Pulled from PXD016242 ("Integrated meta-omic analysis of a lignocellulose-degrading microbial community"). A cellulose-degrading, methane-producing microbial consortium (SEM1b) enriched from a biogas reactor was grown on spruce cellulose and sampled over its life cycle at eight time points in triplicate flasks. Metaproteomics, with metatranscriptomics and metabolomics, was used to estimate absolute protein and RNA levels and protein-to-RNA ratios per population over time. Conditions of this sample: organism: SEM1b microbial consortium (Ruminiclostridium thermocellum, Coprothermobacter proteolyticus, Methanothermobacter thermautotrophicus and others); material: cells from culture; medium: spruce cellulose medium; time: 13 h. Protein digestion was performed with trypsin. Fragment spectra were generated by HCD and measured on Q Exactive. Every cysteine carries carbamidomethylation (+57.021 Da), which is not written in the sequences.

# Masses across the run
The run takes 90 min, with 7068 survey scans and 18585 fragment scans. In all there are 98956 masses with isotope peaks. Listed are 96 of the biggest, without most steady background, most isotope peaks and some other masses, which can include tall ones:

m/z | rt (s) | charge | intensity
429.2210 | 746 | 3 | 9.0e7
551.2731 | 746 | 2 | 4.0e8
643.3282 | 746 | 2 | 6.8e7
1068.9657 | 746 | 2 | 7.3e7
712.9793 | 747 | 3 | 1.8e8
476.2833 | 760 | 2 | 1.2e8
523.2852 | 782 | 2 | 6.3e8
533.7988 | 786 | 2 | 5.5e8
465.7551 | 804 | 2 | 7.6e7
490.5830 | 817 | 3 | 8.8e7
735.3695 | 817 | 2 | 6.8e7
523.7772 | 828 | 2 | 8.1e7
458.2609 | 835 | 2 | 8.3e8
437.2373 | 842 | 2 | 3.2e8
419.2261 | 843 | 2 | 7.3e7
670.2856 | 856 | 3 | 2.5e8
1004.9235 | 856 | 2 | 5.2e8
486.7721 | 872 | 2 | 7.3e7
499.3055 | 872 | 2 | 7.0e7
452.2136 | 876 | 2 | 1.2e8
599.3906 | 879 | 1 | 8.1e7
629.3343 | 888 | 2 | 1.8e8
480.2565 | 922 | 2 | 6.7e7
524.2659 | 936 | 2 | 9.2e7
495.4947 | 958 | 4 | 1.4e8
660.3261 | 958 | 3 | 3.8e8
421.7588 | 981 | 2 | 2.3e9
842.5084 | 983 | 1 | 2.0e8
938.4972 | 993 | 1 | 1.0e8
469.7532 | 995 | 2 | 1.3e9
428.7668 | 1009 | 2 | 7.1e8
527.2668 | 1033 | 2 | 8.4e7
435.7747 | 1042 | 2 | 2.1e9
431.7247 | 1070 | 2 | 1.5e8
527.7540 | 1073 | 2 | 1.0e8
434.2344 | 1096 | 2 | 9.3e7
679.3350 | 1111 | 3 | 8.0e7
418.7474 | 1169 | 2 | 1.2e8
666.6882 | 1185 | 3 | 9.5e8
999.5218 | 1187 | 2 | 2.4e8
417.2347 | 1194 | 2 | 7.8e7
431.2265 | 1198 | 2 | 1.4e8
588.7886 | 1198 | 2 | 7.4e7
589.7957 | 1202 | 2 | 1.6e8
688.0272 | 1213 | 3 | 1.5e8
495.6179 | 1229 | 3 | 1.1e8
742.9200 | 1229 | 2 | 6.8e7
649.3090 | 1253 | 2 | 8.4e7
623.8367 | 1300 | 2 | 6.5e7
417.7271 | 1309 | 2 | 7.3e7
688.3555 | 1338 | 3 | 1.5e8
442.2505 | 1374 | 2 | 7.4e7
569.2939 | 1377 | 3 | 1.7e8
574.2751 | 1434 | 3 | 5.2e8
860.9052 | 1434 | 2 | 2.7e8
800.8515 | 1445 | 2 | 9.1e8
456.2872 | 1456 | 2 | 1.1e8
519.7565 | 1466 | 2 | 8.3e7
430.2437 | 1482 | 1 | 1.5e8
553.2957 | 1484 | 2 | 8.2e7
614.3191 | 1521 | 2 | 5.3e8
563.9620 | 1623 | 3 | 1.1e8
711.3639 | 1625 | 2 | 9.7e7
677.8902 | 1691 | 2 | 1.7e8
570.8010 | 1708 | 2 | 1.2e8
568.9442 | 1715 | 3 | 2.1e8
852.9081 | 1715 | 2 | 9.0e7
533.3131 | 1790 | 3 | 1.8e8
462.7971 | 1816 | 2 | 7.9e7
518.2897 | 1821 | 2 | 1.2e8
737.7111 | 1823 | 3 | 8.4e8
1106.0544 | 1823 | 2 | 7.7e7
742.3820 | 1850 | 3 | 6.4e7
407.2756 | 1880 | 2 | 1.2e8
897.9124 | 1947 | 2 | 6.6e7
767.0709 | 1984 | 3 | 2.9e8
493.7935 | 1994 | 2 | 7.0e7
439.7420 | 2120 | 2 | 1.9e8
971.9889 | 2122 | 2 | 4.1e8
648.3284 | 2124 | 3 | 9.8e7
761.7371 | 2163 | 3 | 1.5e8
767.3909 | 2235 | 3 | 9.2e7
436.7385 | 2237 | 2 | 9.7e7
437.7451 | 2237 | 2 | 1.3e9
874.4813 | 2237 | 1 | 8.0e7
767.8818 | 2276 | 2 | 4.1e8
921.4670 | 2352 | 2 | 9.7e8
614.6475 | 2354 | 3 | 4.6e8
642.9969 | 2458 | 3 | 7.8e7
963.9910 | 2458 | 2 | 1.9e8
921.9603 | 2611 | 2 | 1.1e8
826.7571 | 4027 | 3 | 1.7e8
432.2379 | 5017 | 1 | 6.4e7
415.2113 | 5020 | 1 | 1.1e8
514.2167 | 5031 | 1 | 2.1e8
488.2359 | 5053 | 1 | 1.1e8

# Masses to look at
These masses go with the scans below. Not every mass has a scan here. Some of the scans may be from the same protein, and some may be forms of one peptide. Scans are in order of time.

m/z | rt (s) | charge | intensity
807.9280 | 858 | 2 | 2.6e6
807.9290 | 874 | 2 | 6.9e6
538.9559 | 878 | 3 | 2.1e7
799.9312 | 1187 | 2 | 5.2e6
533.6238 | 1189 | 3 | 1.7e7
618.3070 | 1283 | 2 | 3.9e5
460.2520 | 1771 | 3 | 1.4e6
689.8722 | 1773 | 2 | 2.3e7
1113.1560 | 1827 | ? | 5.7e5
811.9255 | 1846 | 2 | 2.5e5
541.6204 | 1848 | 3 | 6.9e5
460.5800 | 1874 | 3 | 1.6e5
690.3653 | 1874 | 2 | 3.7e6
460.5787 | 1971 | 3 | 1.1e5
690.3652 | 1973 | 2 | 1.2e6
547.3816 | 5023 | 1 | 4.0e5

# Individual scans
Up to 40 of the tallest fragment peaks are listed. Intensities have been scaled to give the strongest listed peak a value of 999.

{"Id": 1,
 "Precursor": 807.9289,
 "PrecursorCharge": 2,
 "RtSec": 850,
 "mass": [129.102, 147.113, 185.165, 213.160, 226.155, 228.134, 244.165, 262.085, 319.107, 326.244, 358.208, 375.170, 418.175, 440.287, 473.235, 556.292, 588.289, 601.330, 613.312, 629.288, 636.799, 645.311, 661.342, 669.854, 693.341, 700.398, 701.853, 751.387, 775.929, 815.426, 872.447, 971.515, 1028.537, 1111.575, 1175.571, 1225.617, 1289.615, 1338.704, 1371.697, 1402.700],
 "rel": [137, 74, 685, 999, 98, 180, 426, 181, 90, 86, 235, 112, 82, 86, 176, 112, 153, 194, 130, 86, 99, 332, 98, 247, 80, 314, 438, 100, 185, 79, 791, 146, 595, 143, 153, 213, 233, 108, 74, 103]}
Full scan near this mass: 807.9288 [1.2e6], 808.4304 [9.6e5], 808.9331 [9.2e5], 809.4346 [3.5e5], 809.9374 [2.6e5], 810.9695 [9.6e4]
Top hit: IVLNM(+15.99)GVGDVKDNPK - high, 99%
Labelled peaks: 213.160 -> b2, 872.447 -> y8, 185.165 -> a2, 1028.537 -> y10, 701.853 -> y13(2+), 244.165 -> y2, 645.311 -> y12(2+), 700.398 -> y6, 669.854 -> y13-CH4SO(2+), 358.208 -> y3, 1289.615 -> y12, 1225.617 -> y12-CH4SO, 601.330 -> y5, 775.929 -> prec-CH4SO(2+), 262.085 -> int(NM(+15.99)), 228.134 -> int(LN), 473.235 -> y4, 588.289 -> y11(2+), 1175.571 -> y11, 971.515 -> y9, 1111.575 -> y11-CH4SO, 129.102 -> y1-H2O, 613.312 -> y12-CH4SO(2+), 375.170 -> int(LNM(+15.99)), 556.292 -> y11-CH4SO(2+), 1338.704 -> y13-CH4SO, 1402.700 -> y13, 751.387 -> y14(2+), 636.799 -> y12-NH3(2+), 226.155 -> y2-H2O, 319.107 -> int(NM(+15.99)G), 326.244 -> b3, 440.287 -> b4, 418.175 -> int(NM(+15.99)GV), 693.341 -> y13-NH3(2+), 815.426 -> y7, 147.113 -> y1, 1371.697 -> b13

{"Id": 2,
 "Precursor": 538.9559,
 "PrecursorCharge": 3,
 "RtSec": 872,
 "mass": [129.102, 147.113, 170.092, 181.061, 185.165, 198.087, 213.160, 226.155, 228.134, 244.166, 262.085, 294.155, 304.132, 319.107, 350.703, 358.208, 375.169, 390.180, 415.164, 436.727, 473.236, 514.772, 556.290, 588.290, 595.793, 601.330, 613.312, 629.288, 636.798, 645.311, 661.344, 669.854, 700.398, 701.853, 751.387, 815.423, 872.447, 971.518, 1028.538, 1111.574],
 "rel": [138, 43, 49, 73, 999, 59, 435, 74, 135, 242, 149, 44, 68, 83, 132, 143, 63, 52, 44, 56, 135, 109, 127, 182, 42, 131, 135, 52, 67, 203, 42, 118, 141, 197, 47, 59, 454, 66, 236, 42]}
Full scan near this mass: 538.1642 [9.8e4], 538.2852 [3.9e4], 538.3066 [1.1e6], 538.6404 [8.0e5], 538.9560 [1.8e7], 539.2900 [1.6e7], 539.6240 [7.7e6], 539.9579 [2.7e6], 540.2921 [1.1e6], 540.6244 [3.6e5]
The same neutral mass as scan 1, in a different charge state and at about the same time. The peaks in common include scan 1's y7, y8, y9, y10, y11(2+), y12(2+), y13(2+) and y14(2+).
Top hit: IVLNM(+15.99)GVGDVKDNPK - high, 99%
Labelled peaks: 185.165 -> a2, 872.447 -> y8, 213.160 -> b2, 244.166 -> y2, 1028.538 -> y10, 645.311 -> y12(2+), 701.853 -> y13(2+), 588.290 -> y11(2+), 262.085 -> int(NM(+15.99)), 358.208 -> y3, 700.398 -> y6, 129.102 -> y1-H2O, 228.134 -> int(LN), 613.312 -> y12-CH4SO(2+), 473.236 -> y4, 350.703 -> y6(2+), 601.330 -> y5, 556.290 -> y11-CH4SO(2+), 669.854 -> y13-CH4SO(2+), 514.772 -> y10(2+), 319.107 -> int(NM(+15.99)G), 226.155 -> y2-H2O, 304.132 -> int(M(+15.99)GV), 636.798 -> y12-NH3(2+), 971.518 -> y9, 375.169 -> int(LNM(+15.99)), 815.423 -> y7, 436.727 -> y8(2+), 751.387 -> y14(2+), 147.113 -> y1, 1111.574 -> y11-CH4SO

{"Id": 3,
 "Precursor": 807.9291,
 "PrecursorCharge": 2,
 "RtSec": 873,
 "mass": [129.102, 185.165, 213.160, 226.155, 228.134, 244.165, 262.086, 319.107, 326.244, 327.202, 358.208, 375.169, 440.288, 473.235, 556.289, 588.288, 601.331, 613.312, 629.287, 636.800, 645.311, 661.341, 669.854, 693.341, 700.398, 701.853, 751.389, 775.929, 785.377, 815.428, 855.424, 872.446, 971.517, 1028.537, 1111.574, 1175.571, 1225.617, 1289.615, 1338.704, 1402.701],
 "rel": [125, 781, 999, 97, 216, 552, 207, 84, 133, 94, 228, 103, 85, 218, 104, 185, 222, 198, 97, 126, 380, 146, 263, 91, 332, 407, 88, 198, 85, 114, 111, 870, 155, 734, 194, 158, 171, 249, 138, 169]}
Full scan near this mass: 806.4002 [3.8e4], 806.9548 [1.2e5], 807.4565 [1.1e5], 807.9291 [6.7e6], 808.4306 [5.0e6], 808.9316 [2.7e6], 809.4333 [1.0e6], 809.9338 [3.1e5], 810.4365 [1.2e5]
Same precursor as scan 1 and at about the same time. Shared peaks include that scan's y10, y11, y11(2+), y12, y12(2+), y13, y13(2+) and y14(2+).
Top hit: IVLNM(+15.99)GVGDVKDNPK - high, 99%
Labelled peaks: 213.160 -> b2, 872.446 -> y8, 185.165 -> a2, 1028.537 -> y10, 244.165 -> y2, 701.853 -> y13(2+), 645.311 -> y12(2+), 700.398 -> y6, 669.854 -> y13-CH4SO(2+), 1289.615 -> y12, 358.208 -> y3, 601.331 -> y5, 473.235 -> y4, 228.134 -> int(LN), 262.086 -> int(NM(+15.99)), 613.312 -> y12-CH4SO(2+), 775.929 -> prec-CH4SO(2+), 1111.574 -> y11-CH4SO, 588.288 -> y11(2+), 1225.617 -> y12-CH4SO, 1402.701 -> y13, 1175.571 -> y11, 971.517 -> y9, 1338.704 -> y13-CH4SO, 326.244 -> b3, 636.800 -> y12-NH3(2+), 129.102 -> y1-H2O, 815.428 -> y7, 855.424 -> y8-NH3, 556.289 -> y11-CH4SO(2+), 375.169 -> int(LNM(+15.99)), 226.155 -> y2-H2O, 327.202 -> int(VLN), 693.341 -> y13-NH3(2+), 751.389 -> y14(2+), 440.288 -> b4, 319.107 -> int(NM(+15.99)G)

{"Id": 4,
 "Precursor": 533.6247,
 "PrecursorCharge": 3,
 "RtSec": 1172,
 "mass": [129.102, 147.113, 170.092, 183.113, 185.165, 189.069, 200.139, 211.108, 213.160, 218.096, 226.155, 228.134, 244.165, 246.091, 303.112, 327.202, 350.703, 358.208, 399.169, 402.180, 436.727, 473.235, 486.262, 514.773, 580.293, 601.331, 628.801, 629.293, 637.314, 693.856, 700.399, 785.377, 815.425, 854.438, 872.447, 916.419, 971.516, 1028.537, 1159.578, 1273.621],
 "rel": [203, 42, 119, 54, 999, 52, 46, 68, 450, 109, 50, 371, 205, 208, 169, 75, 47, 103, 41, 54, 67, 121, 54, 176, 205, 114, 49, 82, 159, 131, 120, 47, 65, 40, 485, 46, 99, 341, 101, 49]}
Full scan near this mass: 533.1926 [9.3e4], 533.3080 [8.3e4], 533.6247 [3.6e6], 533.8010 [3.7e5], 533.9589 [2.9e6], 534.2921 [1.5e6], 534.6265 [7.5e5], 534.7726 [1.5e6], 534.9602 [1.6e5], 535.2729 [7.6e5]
Against scan 1, this peptide measures about 15.99 Da lighter. The peaks in common include that scan's y3, y4, y5, y6, y7, y8, y9 and y10. Moved by the same mass, divided by the ion's charge: that scan's y11 to 1159.578, y11(2+) to 580.293, y12 to 1273.621, y12(2+) to 637.314, y13(2+) to 693.856.
Top hit: IVLNMGVGDVKDNPK - high, 99%
Labelled peaks: 185.165 -> a2, 872.447 -> y8, 213.160 -> b2, 228.134 -> int(LN), 1028.537 -> y10, 246.091 -> int(NM), 580.293 -> y11(2+), 244.165 -> y2, 129.102 -> y1-H2O, 514.773 -> y10(2+), 303.112 -> int(NMG), 637.314 -> y12(2+), 693.856 -> y13(2+), 473.235 -> y4, 700.399 -> y6, 601.331 -> y5, 218.096 -> int(NM-CO), 358.208 -> y3, 1159.578 -> y11, 971.516 -> y9, 327.202 -> int(VLN), 436.727 -> y8(2+), 815.425 -> y7, 402.180 -> int(NMGV), 486.262 -> y9(2+), 189.069 -> int(MG), 226.155 -> y2-H2O, 628.801 -> y12-NH3(2+), 1273.621 -> y12, 350.703 -> y6(2+), 200.139 -> int(LN-CO), 147.113 -> y1, 854.438 -> y8-H2O

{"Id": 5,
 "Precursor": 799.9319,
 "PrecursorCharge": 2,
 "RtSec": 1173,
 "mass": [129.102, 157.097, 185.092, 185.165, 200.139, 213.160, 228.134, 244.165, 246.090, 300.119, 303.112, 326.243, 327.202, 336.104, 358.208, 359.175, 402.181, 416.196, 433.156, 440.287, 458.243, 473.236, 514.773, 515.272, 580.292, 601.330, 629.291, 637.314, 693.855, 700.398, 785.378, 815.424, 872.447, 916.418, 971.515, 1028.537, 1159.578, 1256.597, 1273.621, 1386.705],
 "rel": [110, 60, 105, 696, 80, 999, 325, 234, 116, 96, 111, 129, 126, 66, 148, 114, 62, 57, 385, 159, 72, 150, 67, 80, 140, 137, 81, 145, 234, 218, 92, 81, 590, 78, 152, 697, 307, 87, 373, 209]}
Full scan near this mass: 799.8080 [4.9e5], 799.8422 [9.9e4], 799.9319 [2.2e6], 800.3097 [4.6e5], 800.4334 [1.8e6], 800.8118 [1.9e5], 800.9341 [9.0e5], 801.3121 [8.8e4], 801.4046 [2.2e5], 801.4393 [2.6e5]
Same neutral mass as scan 4, in a different charge state and at about the same time. The peaks in common include scan 4's y9, y10, y10(2+), y11, y11(2+), y12, y12(2+) and y13(2+).
Top hit: IVLNMGVGDVKDNPK - high, 99%
Labelled peaks: 213.160 -> b2, 1028.537 -> y10, 185.165 -> a2, 872.447 -> y8, 1273.621 -> y12, 228.134 -> int(LN), 1159.578 -> y11, 244.165 -> y2, 693.855 -> y13(2+), 700.398 -> y6, 1386.705 -> y13, 440.287 -> b4, 971.515 -> y9, 473.236 -> y4, 358.208 -> y3, 637.314 -> y12(2+), 580.292 -> y11(2+), 601.330 -> y5, 326.243 -> b3, 327.202 -> int(VLN), 246.090 -> int(NM), 359.175 -> int(LNM), 303.112 -> int(NMG), 129.102 -> y1-H2O, 1256.597 -> y12-NH3, 815.424 -> y7, 200.139 -> int(LN-CO), 515.272 -> y10(2+) isotope, 458.243 -> int(VLNM), 514.773 -> y10(2+), 402.181 -> int(NMGV), 157.097 -> int(GV), 416.196 -> int(LNMG)

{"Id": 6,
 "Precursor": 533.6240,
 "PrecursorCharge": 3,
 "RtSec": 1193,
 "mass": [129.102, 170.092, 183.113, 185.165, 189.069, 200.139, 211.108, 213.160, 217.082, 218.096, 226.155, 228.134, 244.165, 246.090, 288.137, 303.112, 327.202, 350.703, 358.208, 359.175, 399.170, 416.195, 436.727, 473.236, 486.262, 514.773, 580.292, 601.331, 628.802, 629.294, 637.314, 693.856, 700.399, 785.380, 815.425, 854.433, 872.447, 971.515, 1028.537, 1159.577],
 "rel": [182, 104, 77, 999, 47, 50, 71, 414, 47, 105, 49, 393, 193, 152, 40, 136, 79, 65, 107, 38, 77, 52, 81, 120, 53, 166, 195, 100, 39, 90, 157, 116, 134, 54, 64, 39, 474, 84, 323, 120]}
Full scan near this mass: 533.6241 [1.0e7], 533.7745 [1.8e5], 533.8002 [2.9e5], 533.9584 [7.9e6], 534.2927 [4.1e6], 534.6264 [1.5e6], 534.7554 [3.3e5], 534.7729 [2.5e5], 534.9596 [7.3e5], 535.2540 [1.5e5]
The same neutral mass as scan 5, in a different charge state and at about the same time. The peaks in common include that scan's y8, y9, y10, y10(2+), y11, y11(2+), y12(2+) and y13(2+).
Top hit: IVLNMGVGDVKDNPK - high, 99%
Labelled peaks: 185.165 -> a2, 872.447 -> y8, 213.160 -> b2, 228.134 -> int(LN), 1028.537 -> y10, 580.292 -> y11(2+), 244.165 -> y2, 129.102 -> y1-H2O, 514.773 -> y10(2+), 637.314 -> y12(2+), 246.090 -> int(NM), 303.112 -> int(NMG), 700.399 -> y6, 473.236 -> y4, 1159.577 -> y11, 693.856 -> y13(2+), 358.208 -> y3, 218.096 -> int(NM-CO), 601.331 -> y5, 971.515 -> y9, 436.727 -> y8(2+), 327.202 -> int(VLN), 350.703 -> y6(2+), 815.425 -> y7, 486.262 -> y9(2+), 416.195 -> int(LNMG), 200.139 -> int(LN-CO), 226.155 -> y2-H2O, 189.069 -> int(MG), 288.137 -> int(MGV), 854.433 -> y8-H2O, 628.802 -> y12-NH3(2+), 359.175 -> int(LNM)

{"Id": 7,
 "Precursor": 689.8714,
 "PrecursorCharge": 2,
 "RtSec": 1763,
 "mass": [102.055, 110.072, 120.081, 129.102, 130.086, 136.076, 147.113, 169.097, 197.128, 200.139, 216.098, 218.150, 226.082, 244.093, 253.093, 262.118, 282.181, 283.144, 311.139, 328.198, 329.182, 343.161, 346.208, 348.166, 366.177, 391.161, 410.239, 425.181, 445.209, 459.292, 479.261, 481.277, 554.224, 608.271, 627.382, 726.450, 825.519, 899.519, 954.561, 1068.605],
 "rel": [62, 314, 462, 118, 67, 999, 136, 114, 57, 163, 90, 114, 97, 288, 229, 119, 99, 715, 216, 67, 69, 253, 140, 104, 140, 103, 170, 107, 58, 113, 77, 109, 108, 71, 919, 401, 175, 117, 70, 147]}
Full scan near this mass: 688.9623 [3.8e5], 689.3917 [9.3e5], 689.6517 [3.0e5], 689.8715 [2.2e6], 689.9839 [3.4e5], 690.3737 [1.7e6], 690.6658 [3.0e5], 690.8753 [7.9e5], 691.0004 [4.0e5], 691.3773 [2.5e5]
Top hit: YFNEVVPALQAK - high, 99%
Labelled peaks: 136.076 -> imm. Y, 627.382 -> y6, 283.144 -> a2, 120.081 -> imm. F, 726.450 -> y7, 244.093 -> int(NE), 343.161 -> int(NEV), 311.139 -> b2, 825.519 -> y8, 410.239 -> int(PALQ), 200.139 -> y2-H2O, 1068.605 -> y10, 346.208 -> y3, 147.113 -> y1, 262.118 -> int(FN), 129.102 -> y1-H2O, 169.097 -> int(PA), 218.150 -> y2, 459.292 -> y4, 481.277 -> int(PALQA), 554.224 -> b4, 425.181 -> b3, 391.161 -> int(FNE), 282.181 -> int(PAL), 226.082 -> int(NE-H2O), 216.098 -> int(NE-CO), 954.561 -> y9, 329.182 -> y3-NH3, 130.086 -> y1-NH3, 328.198 -> y3-H2O, 102.055 -> imm. E, 197.128 -> int(VP)

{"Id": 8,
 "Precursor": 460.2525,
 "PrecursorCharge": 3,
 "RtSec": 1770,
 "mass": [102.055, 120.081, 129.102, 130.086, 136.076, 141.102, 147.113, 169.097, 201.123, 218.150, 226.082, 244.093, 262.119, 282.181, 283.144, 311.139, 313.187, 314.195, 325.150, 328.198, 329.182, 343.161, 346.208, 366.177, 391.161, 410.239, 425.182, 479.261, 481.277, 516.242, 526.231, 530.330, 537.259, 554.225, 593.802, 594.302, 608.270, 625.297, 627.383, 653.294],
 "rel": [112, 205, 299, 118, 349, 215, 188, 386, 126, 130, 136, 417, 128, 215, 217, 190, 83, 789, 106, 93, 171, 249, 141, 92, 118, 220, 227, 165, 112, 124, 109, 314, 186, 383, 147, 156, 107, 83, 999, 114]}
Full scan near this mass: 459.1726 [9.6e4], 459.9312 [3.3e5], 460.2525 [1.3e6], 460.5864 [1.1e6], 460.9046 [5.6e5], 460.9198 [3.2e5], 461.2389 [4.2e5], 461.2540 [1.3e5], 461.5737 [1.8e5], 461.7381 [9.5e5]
Same neutral mass as scan 7, in a different charge state and at about the same time. Recurring here: that scan's b2, b3, b4, y1, y2, y3 and y6.
Top hit: YFNEVVPALQAK - high, 99%
Labelled peaks: 627.383 -> y6, 314.195 -> y6(2+), 244.093 -> int(NE), 169.097 -> int(PA), 554.225 -> b4, 136.076 -> imm. Y, 530.330 -> y5, 129.102 -> y1-H2O, 343.161 -> int(NEV), 425.182 -> b3, 410.239 -> int(PALQ), 283.144 -> a2, 141.102 -> int(PA-CO), 282.181 -> int(PAL), 120.081 -> imm. F, 311.139 -> b2, 147.113 -> y1, 329.182 -> y3-NH3, 346.208 -> y3, 226.082 -> int(NE-H2O), 218.150 -> y2, 262.119 -> int(FN), 201.123 -> y2-NH3, 391.161 -> int(FNE), 130.086 -> y1-NH3, 653.294 -> b5, 481.277 -> int(PALQA), 102.055 -> imm. E, 526.231 -> a4, 325.150 -> int(NEV-H2O), 328.198 -> y3-H2O, 625.297 -> a5, 313.187 -> int(ALQ)

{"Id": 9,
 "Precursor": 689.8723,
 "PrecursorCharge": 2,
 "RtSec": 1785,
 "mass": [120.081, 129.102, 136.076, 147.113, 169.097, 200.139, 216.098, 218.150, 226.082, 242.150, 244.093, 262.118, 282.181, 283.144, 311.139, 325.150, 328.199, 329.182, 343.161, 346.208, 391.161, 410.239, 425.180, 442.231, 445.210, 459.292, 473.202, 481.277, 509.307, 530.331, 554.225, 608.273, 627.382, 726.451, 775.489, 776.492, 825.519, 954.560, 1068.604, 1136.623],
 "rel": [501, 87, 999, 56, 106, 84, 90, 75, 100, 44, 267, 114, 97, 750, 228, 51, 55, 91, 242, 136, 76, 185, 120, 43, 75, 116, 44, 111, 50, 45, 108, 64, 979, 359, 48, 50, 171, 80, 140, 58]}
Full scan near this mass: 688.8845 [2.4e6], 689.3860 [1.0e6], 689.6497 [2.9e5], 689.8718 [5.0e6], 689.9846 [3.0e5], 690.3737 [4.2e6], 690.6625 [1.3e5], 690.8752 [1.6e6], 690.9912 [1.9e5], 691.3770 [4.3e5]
The same precursor as scan 7 and at about the same time. Shared peaks include that scan's y2, y3, y4, y6, y7, y8, y9 and y10.
Top hit: YFNEVVPALQAK - high, 99%
Labelled peaks: 136.076 -> imm. Y, 627.382 -> y6, 283.144 -> a2, 120.081 -> imm. F, 726.451 -> y7, 244.093 -> int(NE), 343.161 -> int(NEV), 311.139 -> b2, 410.239 -> int(PALQ), 825.519 -> y8, 1068.604 -> y10, 346.208 -> y3, 425.180 -> b3, 459.292 -> y4, 262.118 -> int(FN), 481.277 -> int(PALQA), 554.225 -> b4, 169.097 -> int(PA), 226.082 -> int(NE-H2O), 282.181 -> int(PAL), 329.182 -> y3-NH3, 216.098 -> int(NE-CO), 129.102 -> y1-H2O, 200.139 -> y2-H2O, 954.560 -> y9, 391.161 -> int(FNE), 218.150 -> y2, 147.113 -> y1, 328.199 -> y3-H2O, 325.150 -> int(NEV-H2O), 530.331 -> y5, 242.150 -> int(LQ), 442.231 -> int(NEVV)

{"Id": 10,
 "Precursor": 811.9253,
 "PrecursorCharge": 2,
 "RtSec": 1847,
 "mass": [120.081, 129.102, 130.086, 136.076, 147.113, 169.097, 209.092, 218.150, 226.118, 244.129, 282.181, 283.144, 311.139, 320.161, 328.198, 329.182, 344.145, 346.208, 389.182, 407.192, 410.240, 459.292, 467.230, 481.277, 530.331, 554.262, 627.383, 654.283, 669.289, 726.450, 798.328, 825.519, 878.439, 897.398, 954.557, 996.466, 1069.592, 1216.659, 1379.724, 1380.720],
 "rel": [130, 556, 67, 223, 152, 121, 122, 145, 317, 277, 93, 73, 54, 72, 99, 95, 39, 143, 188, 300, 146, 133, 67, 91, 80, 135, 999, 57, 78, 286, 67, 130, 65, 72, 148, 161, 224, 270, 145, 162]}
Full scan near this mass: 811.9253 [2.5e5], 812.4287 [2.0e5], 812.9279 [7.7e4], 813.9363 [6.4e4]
Relative to scan 8, this peptide measures about 244.10 Da heavier. Shared peaks include scan 8's y1, y2, y3, y5 and y6. Moved by the same mass: that scan's b3 to 669.289 (b5 here), b4 to 798.328 (b6 here), b5 to 897.398 (b7 here).
Top hit: DKYFN(+0.98)EVVPALQAK - high, 99%
Labelled peaks: 627.383 -> y6, 129.102 -> y1-H2O, 226.118 -> b2-H2O, 407.192 -> b3, 726.450 -> y7, 244.129 -> b2, 1216.659 -> y11, 1069.592 -> y10, 136.076 -> imm. Y, 389.182 -> b3-H2O, 1380.720 -> y12 isotope, 996.466 -> b8, 147.113 -> y1, 954.557 -> y9, 410.240 -> int(PALQ), 218.150 -> y2, 1379.724 -> y12, 346.208 -> y3, 554.262 -> b4, 459.292 -> y4, 120.081 -> imm. F, 825.519 -> y8, 169.097 -> int(PA), 328.198 -> y3-H2O, 329.182 -> y3-NH3, 282.181 -> int(PAL), 481.277 -> int(PALQA), 530.331 -> y5, 669.289 -> b5, 283.144 -> int(YF-CO), 897.398 -> b7, 798.328 -> b6, 130.086 -> y1-NH3, 311.139 -> int(YF), 344.145 -> int(N(+0.98)EV)

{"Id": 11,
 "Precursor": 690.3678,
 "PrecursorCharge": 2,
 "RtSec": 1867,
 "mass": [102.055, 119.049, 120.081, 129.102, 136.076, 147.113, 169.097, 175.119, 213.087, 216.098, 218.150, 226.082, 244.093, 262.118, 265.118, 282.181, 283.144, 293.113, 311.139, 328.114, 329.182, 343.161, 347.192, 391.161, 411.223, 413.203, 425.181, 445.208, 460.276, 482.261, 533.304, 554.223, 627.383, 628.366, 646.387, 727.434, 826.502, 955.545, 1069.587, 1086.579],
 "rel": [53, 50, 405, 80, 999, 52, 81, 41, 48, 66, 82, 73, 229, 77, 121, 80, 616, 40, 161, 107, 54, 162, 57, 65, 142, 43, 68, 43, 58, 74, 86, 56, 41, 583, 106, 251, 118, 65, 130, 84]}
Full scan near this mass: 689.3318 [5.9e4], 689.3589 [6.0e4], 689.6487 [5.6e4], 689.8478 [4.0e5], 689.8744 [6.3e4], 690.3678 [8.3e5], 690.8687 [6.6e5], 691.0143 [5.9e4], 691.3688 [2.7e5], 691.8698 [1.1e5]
Relative to scan 8, this peptide measures about 0.99 Da heavier. The peaks in common include that scan's b2, b3, b4, y1 and y2. Moved by the same mass: scan 8's y3 to 347.192, y6 to 628.366.
Top hit: YFNEVVPALQ(+0.98)AK - high, 99%
Labelled peaks: 136.076 -> imm. Y, 283.144 -> a2, 628.366 -> y6, 120.081 -> imm. F, 727.434 -> y7, 244.093 -> int(NE), 343.161 -> int(NEV), 311.139 -> b2, 411.223 -> int(PALQ(+0.98)), 1069.587 -> y10, 826.502 -> y8, 218.150 -> y2, 169.097 -> int(PA), 282.181 -> int(PAL), 129.102 -> y1-H2O, 262.118 -> int(FN), 482.261 -> int(PALQ(+0.98)A), 226.082 -> int(NE-H2O), 425.181 -> b3, 216.098 -> int(NE-CO), 391.161 -> int(FNE), 955.545 -> y9, 460.276 -> y4, 347.192 -> y3, 554.223 -> b4, 329.182 -> y3-H2O, 102.055 -> imm. E, 147.113 -> y1

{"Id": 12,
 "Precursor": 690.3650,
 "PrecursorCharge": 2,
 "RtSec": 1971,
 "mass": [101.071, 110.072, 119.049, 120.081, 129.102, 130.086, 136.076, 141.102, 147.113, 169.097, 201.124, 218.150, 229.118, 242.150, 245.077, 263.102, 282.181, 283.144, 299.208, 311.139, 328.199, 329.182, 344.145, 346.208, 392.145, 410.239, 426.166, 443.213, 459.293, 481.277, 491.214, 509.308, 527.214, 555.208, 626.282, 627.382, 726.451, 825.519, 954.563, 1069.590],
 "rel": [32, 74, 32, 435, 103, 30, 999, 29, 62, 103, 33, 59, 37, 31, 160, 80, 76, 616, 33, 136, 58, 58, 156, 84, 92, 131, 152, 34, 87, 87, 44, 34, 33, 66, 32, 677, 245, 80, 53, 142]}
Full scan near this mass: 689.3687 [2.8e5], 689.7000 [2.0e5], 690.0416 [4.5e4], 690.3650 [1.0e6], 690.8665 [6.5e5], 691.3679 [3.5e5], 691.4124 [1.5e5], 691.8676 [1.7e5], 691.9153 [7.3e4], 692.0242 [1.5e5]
Same precursor as scan 11, but 2 min later. A modification may sit on another residue here, which would move the fragments between the two sites. Shared peaks include that scan's b2, y1, y2 and y10.
Top hit: YFN(+0.98)EVVPALQAK - high, 99%
Labelled peaks: 136.076 -> imm. Y, 627.382 -> y6, 283.144 -> a2, 120.081 -> imm. F, 726.451 -> y7, 245.077 -> int(N(+0.98)E), 344.145 -> int(N(+0.98)EV), 426.166 -> b3, 1069.590 -> y10, 311.139 -> b2, 410.239 -> int(PALQ), 169.097 -> int(PA), 129.102 -> y1-H2O, 392.145 -> int(FN(+0.98)E), 459.293 -> y4, 481.277 -> int(PALQA), 346.208 -> y3, 263.102 -> int(FN(+0.98)), 825.519 -> y8, 282.181 -> int(PAL), 555.208 -> b4, 147.113 -> y1, 218.150 -> y2, 328.199 -> y3-H2O, 329.182 -> y3-NH3, 954.563 -> y9, 491.214 -> int(FN(+0.98)EV), 229.118 -> int(EV), 443.213 -> int(N(+0.98)EVV), 527.214 -> a4, 201.124 -> y2-NH3, 101.071 -> imm. Q, 242.150 -> int(LQ), 130.086 -> y1-NH3, 141.102 -> int(PA-CO)

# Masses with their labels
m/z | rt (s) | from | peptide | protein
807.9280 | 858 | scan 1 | IVLNM(+15.99)GVGDVKDNPK | rplE
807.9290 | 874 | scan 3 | IVLNM(+15.99)GVGDVKDNPK | rplE
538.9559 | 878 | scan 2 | IVLNM(+15.99)GVGDVKDNPK | rplE
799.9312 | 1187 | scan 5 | IVLNMGVGDVKDNPK | rplE
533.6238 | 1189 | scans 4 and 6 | IVLNMGVGDVKDNPK | rplE
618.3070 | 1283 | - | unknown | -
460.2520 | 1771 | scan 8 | YFNEVVPALQAK | rplE
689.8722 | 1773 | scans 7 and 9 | YFNEVVPALQAK | rplE
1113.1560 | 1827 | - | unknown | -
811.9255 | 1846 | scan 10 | DKYFN(+0.98)EVVPALQAK | rplE
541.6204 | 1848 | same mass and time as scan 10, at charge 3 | DKYFN(+0.98)EVVPALQAK | rplE
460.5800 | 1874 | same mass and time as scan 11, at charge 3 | YFNEVVPALQ(+0.98)AK | rplE
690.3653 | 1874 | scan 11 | YFNEVVPALQ(+0.98)AK | rplE
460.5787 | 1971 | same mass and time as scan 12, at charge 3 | YFN(+0.98)EVVPALQAK | rplE
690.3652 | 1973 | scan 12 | YFN(+0.98)EVVPALQAK | rplE
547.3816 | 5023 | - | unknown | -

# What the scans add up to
- Scans 1, 2, 3, 4, 5, 6, 7, 8, 9, 10, 11 and 12: 3 peptides of Large ribosomal subunit protein uL5 (rplE, A3DJI4, Acetivibrio thermocellus). These scans cover residues 8-21 and 36-50 of its 182 residues.